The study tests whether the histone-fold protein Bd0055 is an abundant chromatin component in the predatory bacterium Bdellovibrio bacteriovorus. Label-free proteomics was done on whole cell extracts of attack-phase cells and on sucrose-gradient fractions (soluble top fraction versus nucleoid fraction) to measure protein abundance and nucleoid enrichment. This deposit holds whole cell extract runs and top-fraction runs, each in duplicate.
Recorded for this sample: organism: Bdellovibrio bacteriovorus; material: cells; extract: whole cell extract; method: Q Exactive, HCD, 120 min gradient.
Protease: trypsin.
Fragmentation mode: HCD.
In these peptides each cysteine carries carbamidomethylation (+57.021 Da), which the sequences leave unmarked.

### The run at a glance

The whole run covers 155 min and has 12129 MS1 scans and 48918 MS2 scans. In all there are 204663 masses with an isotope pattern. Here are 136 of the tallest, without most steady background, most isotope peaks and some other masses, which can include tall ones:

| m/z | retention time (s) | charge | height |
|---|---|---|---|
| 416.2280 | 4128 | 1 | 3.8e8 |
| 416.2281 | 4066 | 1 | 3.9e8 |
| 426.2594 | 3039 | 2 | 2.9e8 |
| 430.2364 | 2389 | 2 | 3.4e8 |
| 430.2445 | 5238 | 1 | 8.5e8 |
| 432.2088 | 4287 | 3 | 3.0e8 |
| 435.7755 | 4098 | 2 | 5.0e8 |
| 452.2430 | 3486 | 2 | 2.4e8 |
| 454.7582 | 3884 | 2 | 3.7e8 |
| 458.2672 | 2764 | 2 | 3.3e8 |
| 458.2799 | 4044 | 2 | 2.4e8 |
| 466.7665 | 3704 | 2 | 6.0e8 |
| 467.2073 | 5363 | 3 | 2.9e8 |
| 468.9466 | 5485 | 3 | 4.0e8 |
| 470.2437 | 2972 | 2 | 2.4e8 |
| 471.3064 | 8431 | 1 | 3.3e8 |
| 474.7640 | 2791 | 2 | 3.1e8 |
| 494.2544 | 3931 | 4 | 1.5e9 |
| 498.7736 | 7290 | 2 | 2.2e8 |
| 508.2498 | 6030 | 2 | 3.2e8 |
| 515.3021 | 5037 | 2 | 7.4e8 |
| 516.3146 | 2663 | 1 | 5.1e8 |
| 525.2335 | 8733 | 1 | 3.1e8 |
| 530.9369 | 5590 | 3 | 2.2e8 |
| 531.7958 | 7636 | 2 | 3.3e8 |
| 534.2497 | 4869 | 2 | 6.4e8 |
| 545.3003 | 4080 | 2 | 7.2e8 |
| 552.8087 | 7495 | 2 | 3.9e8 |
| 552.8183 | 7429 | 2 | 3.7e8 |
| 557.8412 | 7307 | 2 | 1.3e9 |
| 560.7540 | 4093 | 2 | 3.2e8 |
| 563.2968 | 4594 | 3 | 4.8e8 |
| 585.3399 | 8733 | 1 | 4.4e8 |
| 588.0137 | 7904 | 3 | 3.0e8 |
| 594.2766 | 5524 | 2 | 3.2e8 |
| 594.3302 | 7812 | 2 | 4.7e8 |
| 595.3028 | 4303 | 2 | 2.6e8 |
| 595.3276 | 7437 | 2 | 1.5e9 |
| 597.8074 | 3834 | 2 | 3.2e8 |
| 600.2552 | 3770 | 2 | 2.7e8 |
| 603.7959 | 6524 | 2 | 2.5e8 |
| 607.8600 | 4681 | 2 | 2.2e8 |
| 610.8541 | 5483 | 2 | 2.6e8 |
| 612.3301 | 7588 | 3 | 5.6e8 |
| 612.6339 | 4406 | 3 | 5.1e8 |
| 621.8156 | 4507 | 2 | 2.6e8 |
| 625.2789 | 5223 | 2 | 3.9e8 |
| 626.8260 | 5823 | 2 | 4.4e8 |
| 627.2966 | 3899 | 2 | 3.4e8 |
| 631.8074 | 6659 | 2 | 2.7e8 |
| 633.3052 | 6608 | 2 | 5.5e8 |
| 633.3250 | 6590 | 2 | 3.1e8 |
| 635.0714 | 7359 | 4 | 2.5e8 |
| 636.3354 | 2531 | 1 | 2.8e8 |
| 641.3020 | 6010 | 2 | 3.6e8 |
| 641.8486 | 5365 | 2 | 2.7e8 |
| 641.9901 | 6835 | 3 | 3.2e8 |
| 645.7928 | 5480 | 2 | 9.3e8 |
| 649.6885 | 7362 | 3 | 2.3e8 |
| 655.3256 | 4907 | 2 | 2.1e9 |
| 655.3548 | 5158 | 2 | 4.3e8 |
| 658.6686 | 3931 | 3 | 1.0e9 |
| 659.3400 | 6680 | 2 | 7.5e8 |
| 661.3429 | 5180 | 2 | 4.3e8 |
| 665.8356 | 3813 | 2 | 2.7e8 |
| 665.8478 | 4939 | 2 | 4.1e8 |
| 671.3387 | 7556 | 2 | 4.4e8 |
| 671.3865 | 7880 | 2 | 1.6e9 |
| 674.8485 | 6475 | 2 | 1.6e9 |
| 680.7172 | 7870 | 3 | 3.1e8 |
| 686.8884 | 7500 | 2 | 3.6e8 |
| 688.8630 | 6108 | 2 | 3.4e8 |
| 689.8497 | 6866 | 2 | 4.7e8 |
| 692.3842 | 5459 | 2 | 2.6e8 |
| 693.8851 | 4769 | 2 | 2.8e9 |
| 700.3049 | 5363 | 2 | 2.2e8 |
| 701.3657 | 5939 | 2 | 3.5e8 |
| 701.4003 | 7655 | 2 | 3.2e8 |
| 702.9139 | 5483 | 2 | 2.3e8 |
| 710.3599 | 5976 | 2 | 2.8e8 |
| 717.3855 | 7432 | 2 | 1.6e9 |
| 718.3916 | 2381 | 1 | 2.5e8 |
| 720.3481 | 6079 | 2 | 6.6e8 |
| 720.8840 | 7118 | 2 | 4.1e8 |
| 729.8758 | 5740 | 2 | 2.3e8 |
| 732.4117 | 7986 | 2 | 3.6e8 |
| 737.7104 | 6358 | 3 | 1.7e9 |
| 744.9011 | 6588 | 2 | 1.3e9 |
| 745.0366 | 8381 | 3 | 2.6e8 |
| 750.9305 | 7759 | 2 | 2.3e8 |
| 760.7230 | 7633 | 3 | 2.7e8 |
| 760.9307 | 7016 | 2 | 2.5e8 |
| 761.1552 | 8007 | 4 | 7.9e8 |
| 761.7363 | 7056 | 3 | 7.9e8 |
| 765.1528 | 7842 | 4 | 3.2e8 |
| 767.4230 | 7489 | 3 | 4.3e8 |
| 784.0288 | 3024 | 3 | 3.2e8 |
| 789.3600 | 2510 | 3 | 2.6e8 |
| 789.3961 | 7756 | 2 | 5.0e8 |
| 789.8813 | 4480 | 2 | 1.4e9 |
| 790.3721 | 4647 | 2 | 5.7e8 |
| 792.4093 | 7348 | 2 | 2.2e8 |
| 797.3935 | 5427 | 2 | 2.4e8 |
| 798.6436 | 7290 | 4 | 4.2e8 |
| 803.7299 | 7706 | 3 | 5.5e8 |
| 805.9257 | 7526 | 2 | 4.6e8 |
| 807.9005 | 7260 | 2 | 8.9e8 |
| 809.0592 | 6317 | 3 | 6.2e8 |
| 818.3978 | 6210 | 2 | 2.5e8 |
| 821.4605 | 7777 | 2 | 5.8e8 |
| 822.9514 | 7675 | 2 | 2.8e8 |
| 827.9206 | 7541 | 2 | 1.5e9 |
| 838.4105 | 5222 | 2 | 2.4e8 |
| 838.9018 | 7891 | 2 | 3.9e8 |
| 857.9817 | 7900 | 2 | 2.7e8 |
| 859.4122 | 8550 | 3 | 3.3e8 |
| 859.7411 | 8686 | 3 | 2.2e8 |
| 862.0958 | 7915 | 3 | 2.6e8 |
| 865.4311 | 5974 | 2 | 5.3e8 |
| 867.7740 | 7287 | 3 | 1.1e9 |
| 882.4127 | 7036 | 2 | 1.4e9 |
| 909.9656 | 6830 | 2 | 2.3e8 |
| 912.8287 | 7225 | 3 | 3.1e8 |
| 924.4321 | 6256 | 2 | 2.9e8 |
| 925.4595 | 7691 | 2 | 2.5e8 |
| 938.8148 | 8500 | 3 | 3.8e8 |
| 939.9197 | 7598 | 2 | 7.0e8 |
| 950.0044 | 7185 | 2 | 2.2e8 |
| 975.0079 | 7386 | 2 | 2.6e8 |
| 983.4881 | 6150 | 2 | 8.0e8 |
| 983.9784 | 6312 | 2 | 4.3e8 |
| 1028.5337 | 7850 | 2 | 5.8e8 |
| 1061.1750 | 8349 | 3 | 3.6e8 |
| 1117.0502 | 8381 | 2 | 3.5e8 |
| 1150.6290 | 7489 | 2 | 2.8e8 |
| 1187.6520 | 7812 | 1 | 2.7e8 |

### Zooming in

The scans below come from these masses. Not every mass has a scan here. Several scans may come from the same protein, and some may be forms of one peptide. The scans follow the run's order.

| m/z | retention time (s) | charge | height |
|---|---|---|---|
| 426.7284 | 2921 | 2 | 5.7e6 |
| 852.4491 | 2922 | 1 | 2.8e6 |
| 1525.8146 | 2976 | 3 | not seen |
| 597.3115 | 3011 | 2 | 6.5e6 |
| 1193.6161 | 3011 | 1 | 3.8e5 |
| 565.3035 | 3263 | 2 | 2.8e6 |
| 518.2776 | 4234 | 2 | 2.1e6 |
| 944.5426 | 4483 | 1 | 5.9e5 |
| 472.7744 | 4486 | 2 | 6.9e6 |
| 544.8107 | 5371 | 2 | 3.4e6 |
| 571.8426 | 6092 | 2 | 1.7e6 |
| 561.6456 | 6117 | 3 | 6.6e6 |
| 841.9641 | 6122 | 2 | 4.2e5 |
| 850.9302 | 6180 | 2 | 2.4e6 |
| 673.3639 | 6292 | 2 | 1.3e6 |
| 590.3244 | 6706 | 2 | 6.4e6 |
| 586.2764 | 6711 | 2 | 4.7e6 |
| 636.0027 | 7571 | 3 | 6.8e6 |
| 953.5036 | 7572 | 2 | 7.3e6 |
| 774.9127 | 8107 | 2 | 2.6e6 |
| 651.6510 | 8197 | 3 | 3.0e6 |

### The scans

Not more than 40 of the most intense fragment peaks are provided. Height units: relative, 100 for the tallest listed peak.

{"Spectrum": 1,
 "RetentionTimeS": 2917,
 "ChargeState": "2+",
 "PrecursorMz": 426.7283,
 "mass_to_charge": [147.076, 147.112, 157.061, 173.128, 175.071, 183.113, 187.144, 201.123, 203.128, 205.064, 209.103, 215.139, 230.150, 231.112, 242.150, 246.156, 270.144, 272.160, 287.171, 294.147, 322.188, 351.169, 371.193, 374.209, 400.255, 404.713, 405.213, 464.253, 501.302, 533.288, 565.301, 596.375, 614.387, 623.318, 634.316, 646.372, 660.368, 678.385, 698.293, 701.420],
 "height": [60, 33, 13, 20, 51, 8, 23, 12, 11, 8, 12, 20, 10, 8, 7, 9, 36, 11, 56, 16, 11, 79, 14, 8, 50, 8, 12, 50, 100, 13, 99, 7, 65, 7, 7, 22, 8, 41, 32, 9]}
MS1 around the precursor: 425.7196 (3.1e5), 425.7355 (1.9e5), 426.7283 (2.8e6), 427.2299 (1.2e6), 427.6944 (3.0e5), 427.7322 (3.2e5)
What each peak is: 147.112 y1, 294.147 y2, 351.169 y3, 464.253 y4, 565.301 y5, 678.385 y6, 175.071 b2, 230.150 y2-CH4SO, 287.171 y3-CH4SO, 400.255 y4-CH4SO, 501.302 y5-CH4SO, 614.387 y6-CH4SO, 660.368 y6-H2O, 701.420 y7-CH4SO, 374.209 y7-H2O++, 157.061 b2-H2O, 270.144 b3-H2O, 371.193 b4-H2O, 147.076 a2, 173.128 int. SL-CO, 183.113 int. SL-H2O, 187.144 int. LT-CO, 201.123 int. SL, 205.064 int. GM[+15.9949], 215.139 int. LT, 272.160 int. TIG
Proposed peptide: SSLTIGM[+15.9949]K
Posterior probability: 0.90
Runners-up: none in contention
From: Large ribosomal subunit protein uL6 (rplF, Q6MJ27)

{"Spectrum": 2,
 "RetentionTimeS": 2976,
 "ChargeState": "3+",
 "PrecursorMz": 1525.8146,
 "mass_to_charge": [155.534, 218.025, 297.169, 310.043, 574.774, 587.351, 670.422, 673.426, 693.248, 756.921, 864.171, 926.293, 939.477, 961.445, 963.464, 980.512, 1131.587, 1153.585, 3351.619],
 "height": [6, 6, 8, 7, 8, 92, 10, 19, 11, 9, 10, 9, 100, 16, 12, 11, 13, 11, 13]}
What each peak is: none made
Proposed peptide: unknown

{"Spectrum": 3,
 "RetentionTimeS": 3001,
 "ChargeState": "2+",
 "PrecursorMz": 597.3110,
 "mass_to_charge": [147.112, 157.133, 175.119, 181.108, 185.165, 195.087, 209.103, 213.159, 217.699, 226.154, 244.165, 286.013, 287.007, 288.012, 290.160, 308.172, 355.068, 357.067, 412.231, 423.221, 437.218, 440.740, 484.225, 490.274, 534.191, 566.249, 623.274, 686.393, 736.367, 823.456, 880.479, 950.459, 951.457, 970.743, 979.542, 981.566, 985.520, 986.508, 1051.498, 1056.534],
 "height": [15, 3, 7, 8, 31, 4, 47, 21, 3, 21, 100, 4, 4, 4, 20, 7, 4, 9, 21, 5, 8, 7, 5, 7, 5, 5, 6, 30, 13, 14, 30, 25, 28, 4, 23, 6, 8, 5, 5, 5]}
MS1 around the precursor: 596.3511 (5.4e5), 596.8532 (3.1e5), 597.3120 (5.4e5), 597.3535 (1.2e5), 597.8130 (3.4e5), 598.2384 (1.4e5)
What each peak is: 147.112 y1, 244.165 y2, 985.520 y9, 209.103 b2, 308.172 b3, 437.218 b4, 566.249 b5, 623.274 b6, 736.367 b7, 950.459 b9, 226.154 y2-H2O, 290.160 b3-H2O, 181.108 a2, 185.165 int. LV-CO, 213.159 int. LV, 951.457 b9 iso1
Proposed peptide: HAVEEGLVDPK
Posterior probability: 0.99
Runners-up: none in contention
From: Agmatinase (speB, Q6MHV0)

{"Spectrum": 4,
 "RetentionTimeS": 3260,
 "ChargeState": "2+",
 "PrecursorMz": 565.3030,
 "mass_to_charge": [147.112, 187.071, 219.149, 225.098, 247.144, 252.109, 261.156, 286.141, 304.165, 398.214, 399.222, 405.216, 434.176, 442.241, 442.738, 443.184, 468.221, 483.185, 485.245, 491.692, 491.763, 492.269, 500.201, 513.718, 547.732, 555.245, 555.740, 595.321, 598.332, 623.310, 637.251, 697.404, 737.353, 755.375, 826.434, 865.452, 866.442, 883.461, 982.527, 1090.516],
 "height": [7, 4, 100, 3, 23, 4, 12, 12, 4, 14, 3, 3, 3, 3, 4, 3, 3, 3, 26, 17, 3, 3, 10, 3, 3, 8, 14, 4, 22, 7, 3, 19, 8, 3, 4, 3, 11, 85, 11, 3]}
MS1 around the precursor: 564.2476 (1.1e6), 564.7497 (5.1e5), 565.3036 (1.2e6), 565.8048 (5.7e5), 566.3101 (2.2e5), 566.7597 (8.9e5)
What each peak is: 147.112 y1, 261.156 y2, 398.214 y3, 485.245 y4, 598.332 y5, 697.404 y6, 826.434 y7, 883.461 y8, 442.241 y8++, 982.527 y9, 491.763 y9++, 247.144 b2, 304.165 b3, 468.221 y4-NH3, 405.216 y7-NH3++, 865.452 y8-H2O, 866.442 y8-NH3, 219.149 a2, 187.071 int. GE, 225.098 int. SH, 252.109 int. HN, 286.141 int. VGE, 399.222 int. GEVL, 492.269 y9++ iso1
Proposed peptide: FVGEVLSHNK
Posterior probability: 0.99
Runners-up: none in contention
From: Agmatinase (speB, Q6MHV0)

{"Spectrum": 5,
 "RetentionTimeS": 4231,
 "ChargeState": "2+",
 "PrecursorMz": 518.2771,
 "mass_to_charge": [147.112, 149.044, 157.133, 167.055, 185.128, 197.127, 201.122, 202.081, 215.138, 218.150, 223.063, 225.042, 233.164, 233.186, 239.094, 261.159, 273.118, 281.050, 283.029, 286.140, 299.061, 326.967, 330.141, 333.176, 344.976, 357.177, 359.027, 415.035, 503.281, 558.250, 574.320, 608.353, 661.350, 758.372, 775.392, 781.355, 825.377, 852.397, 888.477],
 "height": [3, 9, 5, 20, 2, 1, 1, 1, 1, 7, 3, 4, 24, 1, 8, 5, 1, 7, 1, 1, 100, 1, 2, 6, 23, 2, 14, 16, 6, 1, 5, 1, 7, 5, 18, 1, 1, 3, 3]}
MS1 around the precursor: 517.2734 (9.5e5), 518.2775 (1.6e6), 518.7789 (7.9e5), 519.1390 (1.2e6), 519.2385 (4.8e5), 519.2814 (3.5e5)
What each peak is: 147.112 y1, 218.150 y2, 333.176 y3, 503.281 y5, 574.320 y6, 661.350 y7, 775.392 y8, 888.477 y9, 261.159 b2, 201.122 y2-NH3, 758.372 y8-NH3, 233.164 a2, 273.118 int. NSA, 286.140 int. GLD, 330.141 int. NSAG, 357.177 int. AGLD
Proposed peptide: FLNSAGLDAK
Posterior probability: 0.99
Runners-up: none in contention
From: Uncharacterized protein (Bd2132, Q6ML85)

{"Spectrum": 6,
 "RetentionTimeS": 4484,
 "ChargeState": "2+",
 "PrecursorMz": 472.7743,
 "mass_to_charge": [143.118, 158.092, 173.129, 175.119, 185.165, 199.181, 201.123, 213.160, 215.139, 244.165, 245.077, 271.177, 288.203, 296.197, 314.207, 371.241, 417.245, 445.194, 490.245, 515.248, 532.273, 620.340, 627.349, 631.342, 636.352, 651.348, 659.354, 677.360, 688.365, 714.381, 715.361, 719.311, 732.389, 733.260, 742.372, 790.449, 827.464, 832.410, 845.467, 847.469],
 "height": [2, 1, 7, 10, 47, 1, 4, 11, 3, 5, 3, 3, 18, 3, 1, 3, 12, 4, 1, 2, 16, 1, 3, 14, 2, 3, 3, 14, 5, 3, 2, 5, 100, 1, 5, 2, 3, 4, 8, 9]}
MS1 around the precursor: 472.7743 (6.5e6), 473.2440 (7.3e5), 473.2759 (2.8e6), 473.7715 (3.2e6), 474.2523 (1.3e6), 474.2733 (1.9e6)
What each peak is: 175.119 y1, 288.203 y2, 417.245 y3, 532.273 y4, 631.342 y5, 732.389 y6, 845.467 y7, 213.160 b2, 314.207 b3, 158.092 y1-NH3, 271.177 y2-NH3, 515.248 y4-NH3, 714.381 y6-H2O, 715.361 y6-NH3, 827.464 y7-H2O, 296.197 b3-H2O, 185.165 a2, 173.129 int. TV-CO, 201.123 int. TV, 215.139 int. IT, 245.077 int. DE, 445.194 int. TVDE
Proposed peptide: VITVDEIR
Posterior probability: 0.99
Runners-up: none in contention
From: Agmatinase (speB, Q6MHV0)
Looks chimeric with: VGIGTFQPK, 2+, precursor 473.77. Ions: 244.165 y2, 620.340 y5, 677.360 y6, 790.449 y7, 847.469 y8

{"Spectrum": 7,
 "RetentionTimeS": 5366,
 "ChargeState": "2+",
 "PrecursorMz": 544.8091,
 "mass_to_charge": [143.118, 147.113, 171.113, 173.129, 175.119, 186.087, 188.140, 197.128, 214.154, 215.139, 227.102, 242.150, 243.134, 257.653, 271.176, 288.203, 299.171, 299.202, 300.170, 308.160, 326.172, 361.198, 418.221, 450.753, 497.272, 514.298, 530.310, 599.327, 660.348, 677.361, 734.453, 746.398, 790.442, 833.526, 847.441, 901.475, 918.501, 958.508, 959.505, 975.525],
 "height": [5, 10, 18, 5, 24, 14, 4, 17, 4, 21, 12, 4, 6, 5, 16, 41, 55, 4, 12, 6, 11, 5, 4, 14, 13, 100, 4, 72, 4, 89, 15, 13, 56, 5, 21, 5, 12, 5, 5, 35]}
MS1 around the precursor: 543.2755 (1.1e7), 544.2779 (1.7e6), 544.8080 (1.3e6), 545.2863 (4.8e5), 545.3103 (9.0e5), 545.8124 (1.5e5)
What each peak is: 175.119 y1, 288.203 y2, 514.298 y4, 257.653 y4++, 677.361 y5, 790.442 y6, 918.501 y7, 975.525 y8, 171.113 b2, 299.171 b3, 497.272 y4-NH3, 901.475 y7-NH3, 450.753 y7-H2O++, 143.118 a2, 271.176 a3, 186.087 int. GQ, 214.154 int. QL-CO, 215.139 int. EI-CO, 227.102 int. PE, 242.150 int. QL, 243.134 int. EI
Proposed peptide: LGQLYPEIR
Posterior probability: 0.99
Runners-up: none in contention
From: D-amino acid dehydrogenase (dadA, Q6MQY0)

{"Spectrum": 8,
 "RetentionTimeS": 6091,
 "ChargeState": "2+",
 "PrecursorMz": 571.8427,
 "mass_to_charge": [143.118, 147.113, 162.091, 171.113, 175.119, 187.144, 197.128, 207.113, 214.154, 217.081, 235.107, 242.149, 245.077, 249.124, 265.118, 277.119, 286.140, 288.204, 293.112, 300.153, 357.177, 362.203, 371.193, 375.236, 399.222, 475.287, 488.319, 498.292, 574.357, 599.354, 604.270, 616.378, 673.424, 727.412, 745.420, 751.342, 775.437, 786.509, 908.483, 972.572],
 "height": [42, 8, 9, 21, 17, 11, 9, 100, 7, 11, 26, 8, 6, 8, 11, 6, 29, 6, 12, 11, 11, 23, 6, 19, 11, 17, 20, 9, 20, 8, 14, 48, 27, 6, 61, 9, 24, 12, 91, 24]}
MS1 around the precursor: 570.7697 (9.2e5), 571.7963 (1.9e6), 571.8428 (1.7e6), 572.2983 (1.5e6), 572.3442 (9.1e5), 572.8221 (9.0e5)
What each peak is: 147.113 y1, 362.203 y3, 475.287 y4, 574.357 y5, 673.424 y6, 786.509 y7, 972.572 y9, 171.113 b2, 286.140 b3, 357.177 b4, 143.118 a2, 300.153 int. DAL, 399.222 int. VDAL
Proposed peptide: AVDALVVLSQK
Posterior probability: 0.99
Runners-up: none in contention
From: D-amino acid dehydrogenase (dadA, Q6MQY0)
Looks chimeric with: SFYEQLSLR, 2+, precursor 571.80. Ions: 175.119 y1, 235.107 b2, 288.204 y2, 375.236 y3, 488.319 y4, 616.378 y5, 745.420 y6, 908.483 y7

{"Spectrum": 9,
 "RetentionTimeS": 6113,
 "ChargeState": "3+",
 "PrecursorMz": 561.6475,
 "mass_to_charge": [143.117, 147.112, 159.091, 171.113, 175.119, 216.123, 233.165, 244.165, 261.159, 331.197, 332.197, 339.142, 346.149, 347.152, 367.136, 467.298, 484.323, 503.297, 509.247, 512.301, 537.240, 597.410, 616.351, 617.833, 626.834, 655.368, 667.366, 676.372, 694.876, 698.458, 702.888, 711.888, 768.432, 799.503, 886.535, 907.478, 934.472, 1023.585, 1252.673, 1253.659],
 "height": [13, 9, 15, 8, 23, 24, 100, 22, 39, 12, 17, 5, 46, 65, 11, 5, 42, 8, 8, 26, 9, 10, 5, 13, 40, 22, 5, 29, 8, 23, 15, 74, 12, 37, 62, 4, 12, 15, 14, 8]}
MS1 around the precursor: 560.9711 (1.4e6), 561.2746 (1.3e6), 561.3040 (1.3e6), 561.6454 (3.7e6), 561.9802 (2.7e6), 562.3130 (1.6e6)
What each peak is: 175.119 y1, 484.323 y4, 597.410 y5, 698.458 y6, 799.503 y7, 886.535 y8, 1023.585 y9, 512.301 y9++, 1252.673 y12, 626.834 y12++, 676.372 y13++, 711.888 y14++, 768.432 y15++, 261.159 b2, 332.197 b3, 467.298 y4-NH3, 503.297 y9-H2O++, 617.833 y12-H2O++, 667.366 y13-H2O++, 702.888 y14-H2O++, 233.165 a2, 143.117 int. AV-CO, 171.113 int. AV, 367.136 int. GGDH
Proposed peptide: FLAVGGDHSTTLPVLR
Posterior probability: 0.99
Runners-up: none in contention
From: Agmatinase (speB, Q6MHV0)

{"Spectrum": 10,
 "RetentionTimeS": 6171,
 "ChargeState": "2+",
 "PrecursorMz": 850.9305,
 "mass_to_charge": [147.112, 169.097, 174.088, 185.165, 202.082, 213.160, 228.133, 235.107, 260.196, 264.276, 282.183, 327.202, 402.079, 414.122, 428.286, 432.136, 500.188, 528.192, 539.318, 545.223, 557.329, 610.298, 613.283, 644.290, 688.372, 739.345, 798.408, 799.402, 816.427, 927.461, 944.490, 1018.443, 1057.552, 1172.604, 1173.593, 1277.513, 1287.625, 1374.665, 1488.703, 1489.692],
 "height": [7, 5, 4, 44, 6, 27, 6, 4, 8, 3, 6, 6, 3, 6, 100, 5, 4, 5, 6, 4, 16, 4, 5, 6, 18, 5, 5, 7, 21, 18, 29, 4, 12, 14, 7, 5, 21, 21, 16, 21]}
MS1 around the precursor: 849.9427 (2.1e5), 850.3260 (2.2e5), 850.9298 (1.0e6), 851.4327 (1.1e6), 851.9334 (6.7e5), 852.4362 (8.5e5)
What each peak is: 147.112 y1, 260.196 y2, 428.286 y4, 557.329 y5, 688.372 y6, 816.427 y7, 944.490 y8, 1172.604 y10, 1287.625 y11, 1374.665 y12, 1488.703 y13, 213.160 b2, 327.202 b3, 644.290 b6, 539.318 y5-H2O, 798.408 y7-H2O, 799.402 y7-NH3, 927.461 y8-NH3, 185.165 a2, 169.097 int. PA, 174.088 int. NS-CO, 202.082 int. NS, 228.133 int. LN, 282.183 int. PAL, 432.136 int. NSDD
Proposed peptide: VLNSDDIQQMEPALK
Posterior probability: 0.99
Runners-up: none in contention
From: D-amino acid dehydrogenase (dadA, Q6MQY0)

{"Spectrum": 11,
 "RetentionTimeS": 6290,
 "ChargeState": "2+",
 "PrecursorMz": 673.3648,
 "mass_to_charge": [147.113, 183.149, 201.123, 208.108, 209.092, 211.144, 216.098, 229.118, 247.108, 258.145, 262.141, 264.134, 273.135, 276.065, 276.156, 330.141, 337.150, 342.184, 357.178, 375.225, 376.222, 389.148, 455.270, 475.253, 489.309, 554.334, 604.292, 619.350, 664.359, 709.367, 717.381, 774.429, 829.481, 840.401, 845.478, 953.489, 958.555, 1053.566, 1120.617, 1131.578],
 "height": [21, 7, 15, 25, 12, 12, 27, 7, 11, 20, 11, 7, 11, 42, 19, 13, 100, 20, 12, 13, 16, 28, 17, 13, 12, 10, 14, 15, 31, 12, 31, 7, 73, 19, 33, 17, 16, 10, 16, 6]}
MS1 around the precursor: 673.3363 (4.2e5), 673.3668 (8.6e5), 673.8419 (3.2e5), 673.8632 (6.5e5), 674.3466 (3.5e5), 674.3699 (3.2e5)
What each peak is: 147.113 y1, 276.156 y2, 375.225 y3, 619.350 y5, 829.481 y7, 1120.617 y9, 258.145 y2-H2O, 208.108 b2-H2O, 209.092 b2-NH3, 337.150 b3-NH3, 709.367 b6-H2O, 840.401 b7-H2O, 953.489 b8-H2O, 664.359 precursor-H2O++, 183.149 int. PI-CO, 201.123 int. VE-CO, 211.144 int. PI, 229.118 int. VE, 342.184 int. PIM, 455.270 int. PIML
Proposed peptide: QPQYPIMLVEK
Posterior probability: 0.99
Runners-up: none in contention
From: D-amino acid dehydrogenase (dadA, Q6MQY0)
Looks chimeric with: CDIIAEGVIAASK, 2+, precursor 673.85. Ions: 276.065 b2, 376.222 y4, 389.148 b3, 845.478 y9, 958.555 y10

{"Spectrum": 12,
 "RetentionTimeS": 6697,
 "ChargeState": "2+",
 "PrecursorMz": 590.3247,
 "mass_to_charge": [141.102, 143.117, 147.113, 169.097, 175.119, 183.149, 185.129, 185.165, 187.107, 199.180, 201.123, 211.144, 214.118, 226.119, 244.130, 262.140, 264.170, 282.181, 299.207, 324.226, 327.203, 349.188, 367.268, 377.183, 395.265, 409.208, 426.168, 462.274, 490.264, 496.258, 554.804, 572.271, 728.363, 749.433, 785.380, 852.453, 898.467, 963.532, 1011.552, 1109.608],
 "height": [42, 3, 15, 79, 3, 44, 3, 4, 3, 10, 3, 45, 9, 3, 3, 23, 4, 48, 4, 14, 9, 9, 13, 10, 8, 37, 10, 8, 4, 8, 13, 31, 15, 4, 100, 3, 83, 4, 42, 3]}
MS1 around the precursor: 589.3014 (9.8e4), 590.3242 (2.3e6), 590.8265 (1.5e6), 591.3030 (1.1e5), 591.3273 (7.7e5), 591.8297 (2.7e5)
What each peak is: 147.113 y1, 262.140 y2, 409.208 y3, 572.271 y4, 728.363 y6, 785.380 y7, 898.467 y8, 1011.552 y9, 554.804 y10++, 169.097 b2, 282.181 b3, 395.265 b4, 244.130 y2-H2O, 264.170 b3-H2O, 141.102 a2, 367.268 a4, 183.149 int. PL-CO, 211.144 int. PL, 214.118 int. GGV, 324.226 int. PLL, 327.203 int. LGGV, 377.183 int. GGVY, 426.168 int. YFD
Proposed peptide: APLLGGVYFDK
Posterior probability: 0.99
Runners-up: none in contention
From: D-amino acid dehydrogenase (dadA, Q6MQY0)

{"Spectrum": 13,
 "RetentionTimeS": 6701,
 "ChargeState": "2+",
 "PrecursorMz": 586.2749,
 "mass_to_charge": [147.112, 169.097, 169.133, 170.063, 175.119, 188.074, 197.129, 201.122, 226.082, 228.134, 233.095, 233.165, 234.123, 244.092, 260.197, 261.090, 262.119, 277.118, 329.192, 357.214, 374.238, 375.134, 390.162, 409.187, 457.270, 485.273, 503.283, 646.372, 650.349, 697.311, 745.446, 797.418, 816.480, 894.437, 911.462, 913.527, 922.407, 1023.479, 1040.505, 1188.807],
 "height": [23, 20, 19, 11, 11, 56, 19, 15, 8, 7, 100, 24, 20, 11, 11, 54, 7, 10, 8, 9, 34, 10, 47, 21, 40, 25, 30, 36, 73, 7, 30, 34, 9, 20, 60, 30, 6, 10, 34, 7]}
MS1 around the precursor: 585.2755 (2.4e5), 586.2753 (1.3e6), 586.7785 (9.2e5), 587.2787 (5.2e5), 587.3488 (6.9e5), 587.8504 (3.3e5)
What each peak is: 147.112 y1, 260.197 y2, 374.238 y3, 503.283 y4, 650.349 y5, 797.418 y6, 911.462 y7, 1040.505 y8, 261.090 b2, 375.134 b3, 357.214 y3-NH3, 485.273 y4-H2O, 894.437 y7-NH3, 1023.479 y8-NH3, 233.095 a2, 226.082 int. EN-H2O, 228.134 int. NL, 234.123 int. NF-CO, 244.092 int. EN, 262.119 int. NF, 277.118 int. FE, 409.187 int. NFF
Proposed peptide: MENFFENLK
Posterior probability: 0.99
Runners-up: none in contention
From: Agmatinase (speB, Q6MHV0)

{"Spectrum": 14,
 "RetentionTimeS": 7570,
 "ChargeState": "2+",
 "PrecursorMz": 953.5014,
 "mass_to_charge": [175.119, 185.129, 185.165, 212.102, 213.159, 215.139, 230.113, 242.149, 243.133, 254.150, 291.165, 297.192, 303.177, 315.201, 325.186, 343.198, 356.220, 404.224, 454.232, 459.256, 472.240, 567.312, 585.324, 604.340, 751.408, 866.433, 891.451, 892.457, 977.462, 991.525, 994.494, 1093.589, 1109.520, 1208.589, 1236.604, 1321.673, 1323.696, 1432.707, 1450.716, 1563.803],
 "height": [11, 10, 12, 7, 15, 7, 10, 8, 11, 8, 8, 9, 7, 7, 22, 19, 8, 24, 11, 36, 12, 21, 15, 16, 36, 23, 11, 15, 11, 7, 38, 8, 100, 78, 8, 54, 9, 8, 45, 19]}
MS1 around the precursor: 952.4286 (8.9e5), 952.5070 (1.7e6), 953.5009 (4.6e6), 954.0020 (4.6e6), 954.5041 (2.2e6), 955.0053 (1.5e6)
What each peak is: 175.119 y1, 303.177 y2, 404.224 y3, 604.340 y5, 751.408 y6, 866.433 y7, 994.494 y8, 1109.520 y9, 1208.589 y10, 1321.673 y11, 1450.716 y12, 1563.803 y13, 185.129 b2, 242.149 b3, 343.198 b4, 585.324 b6, 977.462 y8-NH3, 1432.707 y12-H2O, 325.186 b4-H2O, 567.312 b6-H2O, 315.201 a4, 185.165 int. LV-CO, 212.102 int. TQ-H2O, 213.159 int. LV, 215.139 int. TL, 230.113 int. TQ, 243.133 int. LE, 356.220 int. LEL
Proposed peptide: IAGTLELVDQDFSITQR
Posterior probability: 0.99
Runners-up: none in contention
From: D-amino acid dehydrogenase (dadA, Q6MQY0)

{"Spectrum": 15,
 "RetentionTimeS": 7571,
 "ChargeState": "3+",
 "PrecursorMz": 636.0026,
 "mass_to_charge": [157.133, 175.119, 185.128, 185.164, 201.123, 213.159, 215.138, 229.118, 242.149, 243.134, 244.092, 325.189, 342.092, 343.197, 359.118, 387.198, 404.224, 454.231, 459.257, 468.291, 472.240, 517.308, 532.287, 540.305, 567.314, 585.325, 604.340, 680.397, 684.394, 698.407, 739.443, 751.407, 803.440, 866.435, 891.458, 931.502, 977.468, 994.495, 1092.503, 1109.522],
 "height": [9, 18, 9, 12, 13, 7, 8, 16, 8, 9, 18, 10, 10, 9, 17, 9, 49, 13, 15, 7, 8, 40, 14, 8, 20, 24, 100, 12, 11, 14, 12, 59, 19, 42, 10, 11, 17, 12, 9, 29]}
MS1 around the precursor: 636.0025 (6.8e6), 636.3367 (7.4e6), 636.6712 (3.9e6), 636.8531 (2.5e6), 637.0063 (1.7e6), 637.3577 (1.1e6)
The same neutral mass as scan 14, in a different charge state and at about the same time. Shared peaks include that scan's b6, y1, y3, y5, y6, y7, y8 and y9.
What each peak is: 175.119 y1, 404.224 y3, 517.308 y4, 604.340 y5, 751.407 y6, 866.435 y7, 994.495 y8, 1109.522 y9, 185.128 b2, 242.149 b3, 343.197 b4, 585.325 b6, 698.407 b7, 387.198 y3-NH3, 977.468 y8-NH3, 1092.503 y9-NH3, 325.189 b4-H2O, 567.314 b6-H2O, 680.397 b7-H2O, 157.133 a2, 185.164 int. LV-CO, 201.123 int. SI, 213.159 int. LV, 215.138 int. TL, 243.134 int. LE, 244.092 int. DQ, 359.118 int. DQD
Proposed peptide: IAGTLELVDQDFSITQR
Posterior probability: 0.98
Runners-up: none in contention
From: D-amino acid dehydrogenase (dadA, Q6MQY0)

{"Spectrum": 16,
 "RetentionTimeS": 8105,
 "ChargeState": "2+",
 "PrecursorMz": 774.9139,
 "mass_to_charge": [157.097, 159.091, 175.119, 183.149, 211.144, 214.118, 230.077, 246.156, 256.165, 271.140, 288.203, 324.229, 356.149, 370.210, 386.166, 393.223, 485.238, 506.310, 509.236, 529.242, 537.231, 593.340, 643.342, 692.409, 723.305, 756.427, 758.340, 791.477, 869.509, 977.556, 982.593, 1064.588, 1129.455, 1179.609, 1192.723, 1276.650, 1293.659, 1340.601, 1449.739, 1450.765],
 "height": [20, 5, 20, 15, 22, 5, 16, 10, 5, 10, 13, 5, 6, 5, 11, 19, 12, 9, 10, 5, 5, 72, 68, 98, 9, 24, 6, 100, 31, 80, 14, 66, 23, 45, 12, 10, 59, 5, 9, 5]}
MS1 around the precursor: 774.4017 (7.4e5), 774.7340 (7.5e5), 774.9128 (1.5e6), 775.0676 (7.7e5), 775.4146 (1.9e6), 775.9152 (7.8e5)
What each peak is: 175.119 y1, 246.156 y2, 393.223 y3, 506.310 y4, 593.340 y5, 692.409 y6, 791.477 y7, 977.556 y8, 1064.588 y9, 1179.609 y10, 1293.659 y11, 1449.739 y13, 157.097 b2, 256.165 b3, 370.210 b4, 485.238 b5, 758.340 b7, 214.118 int. VN, 230.077 int. ND, 271.140 int. GVN, 386.166 int. GVND, 159.091 imm. W
Proposed peptide: VGVNDSWVVSLFAR
Posterior probability: 0.99
Runners-up: none in contention
From: Uncharacterized protein (Bd2132, Q6ML85)

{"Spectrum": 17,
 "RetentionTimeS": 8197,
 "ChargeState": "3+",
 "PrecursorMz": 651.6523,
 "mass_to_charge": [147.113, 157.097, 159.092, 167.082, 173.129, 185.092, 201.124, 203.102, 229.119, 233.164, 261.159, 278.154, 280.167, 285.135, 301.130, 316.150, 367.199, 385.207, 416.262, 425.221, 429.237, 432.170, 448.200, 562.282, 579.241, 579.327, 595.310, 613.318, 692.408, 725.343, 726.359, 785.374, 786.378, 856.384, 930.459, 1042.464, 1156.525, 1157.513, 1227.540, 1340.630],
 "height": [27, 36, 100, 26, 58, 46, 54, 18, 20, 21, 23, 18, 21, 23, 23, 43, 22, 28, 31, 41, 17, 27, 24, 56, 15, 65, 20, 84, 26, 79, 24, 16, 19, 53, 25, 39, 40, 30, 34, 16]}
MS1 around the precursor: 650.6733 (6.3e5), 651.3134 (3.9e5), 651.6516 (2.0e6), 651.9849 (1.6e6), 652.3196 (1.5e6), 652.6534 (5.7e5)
What each peak is: 147.113 y1, 278.154 y2, 425.221 y3, 562.282 y4, 725.343 y5, 856.384 y6, 1042.464 y7, 1227.540 y9, 1340.630 y10, 185.092 b2, 385.207 b4, 613.318 b6, 167.082 b2-H2O, 280.167 b3-H2O, 367.199 b4-H2O, 595.310 b6-H2O, 157.097 a2, 173.129 int. SL-CO, 201.124 int. SL, 229.119 int. LD, 285.135 int. HF, 301.130 int. NW, 316.150 int. SLD, 429.237 int. LSLD, 432.170 int. NWM, 448.200 int. YHF, 579.241 int. MYHF, 159.092 imm. W
Proposed peptide: PSLSLDLANWMYHFMK
Posterior probability: 0.99
Runners-up: none in contention
From: D-amino acid dehydrogenase (dadA, Q6MQY0)

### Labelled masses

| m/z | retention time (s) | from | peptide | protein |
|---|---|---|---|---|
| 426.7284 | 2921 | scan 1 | SSLTIGM[+15.9949]K | rplF |
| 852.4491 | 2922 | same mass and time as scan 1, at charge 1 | SSLTIGM[+15.9949]K | rplF |
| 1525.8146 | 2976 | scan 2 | unknown | - |
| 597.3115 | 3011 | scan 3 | HAVEEGLVDPK | speB |
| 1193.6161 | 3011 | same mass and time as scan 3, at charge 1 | HAVEEGLVDPK | speB |
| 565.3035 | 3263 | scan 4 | FVGEVLSHNK | speB |
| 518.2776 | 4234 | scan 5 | FLNSAGLDAK | Uncharacterized protein (Q6ML85) |
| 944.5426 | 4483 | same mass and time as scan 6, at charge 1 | VITVDEIR | speB |
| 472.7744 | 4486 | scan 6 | VITVDEIR | speB |
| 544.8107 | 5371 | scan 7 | LGQLYPEIR | dadA |
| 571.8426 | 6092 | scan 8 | AVDALVVLSQK | dadA |
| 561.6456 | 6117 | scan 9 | FLAVGGDHSTTLPVLR | speB |
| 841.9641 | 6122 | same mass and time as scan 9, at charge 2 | FLAVGGDHSTTLPVLR | speB |
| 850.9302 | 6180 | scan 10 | VLNSDDIQQMEPALK | dadA |
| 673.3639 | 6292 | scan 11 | QPQYPIMLVEK | dadA |
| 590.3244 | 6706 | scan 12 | APLLGGVYFDK | dadA |
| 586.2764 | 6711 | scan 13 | MENFFENLK | speB |
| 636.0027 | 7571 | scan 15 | IAGTLELVDQDFSITQR | dadA |
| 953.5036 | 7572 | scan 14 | IAGTLELVDQDFSITQR | dadA |
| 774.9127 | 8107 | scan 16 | VGVNDSWVVSLFAR | Uncharacterized protein (Q6ML85) |
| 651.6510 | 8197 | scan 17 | PSLSLDLANWMYHFMK | dadA |

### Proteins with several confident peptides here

- Scans 3, 4, 6, 9 and 13: 5 peptides of Agmatinase (speB, Q6MHV0). These scans cover residues 77-85, 109-118, 120-135, 173-183 and 210-217 of its 315 residues.
- Scans 5 and 16: 2 peptides of Uncharacterized protein (Bd2132, Q6ML85). These scans cover residues 268-277 and 298-311 of its 323 residues.
- Scans 7, 8, 10, 11, 12, 14, 15 and 17: 7 peptides of D-amino acid dehydrogenase (dadA, Q6MQY0). These scans cover residues 83-98, 108-118, 126-134, 169-194, 286-296 and 309-325 of its 415 residues.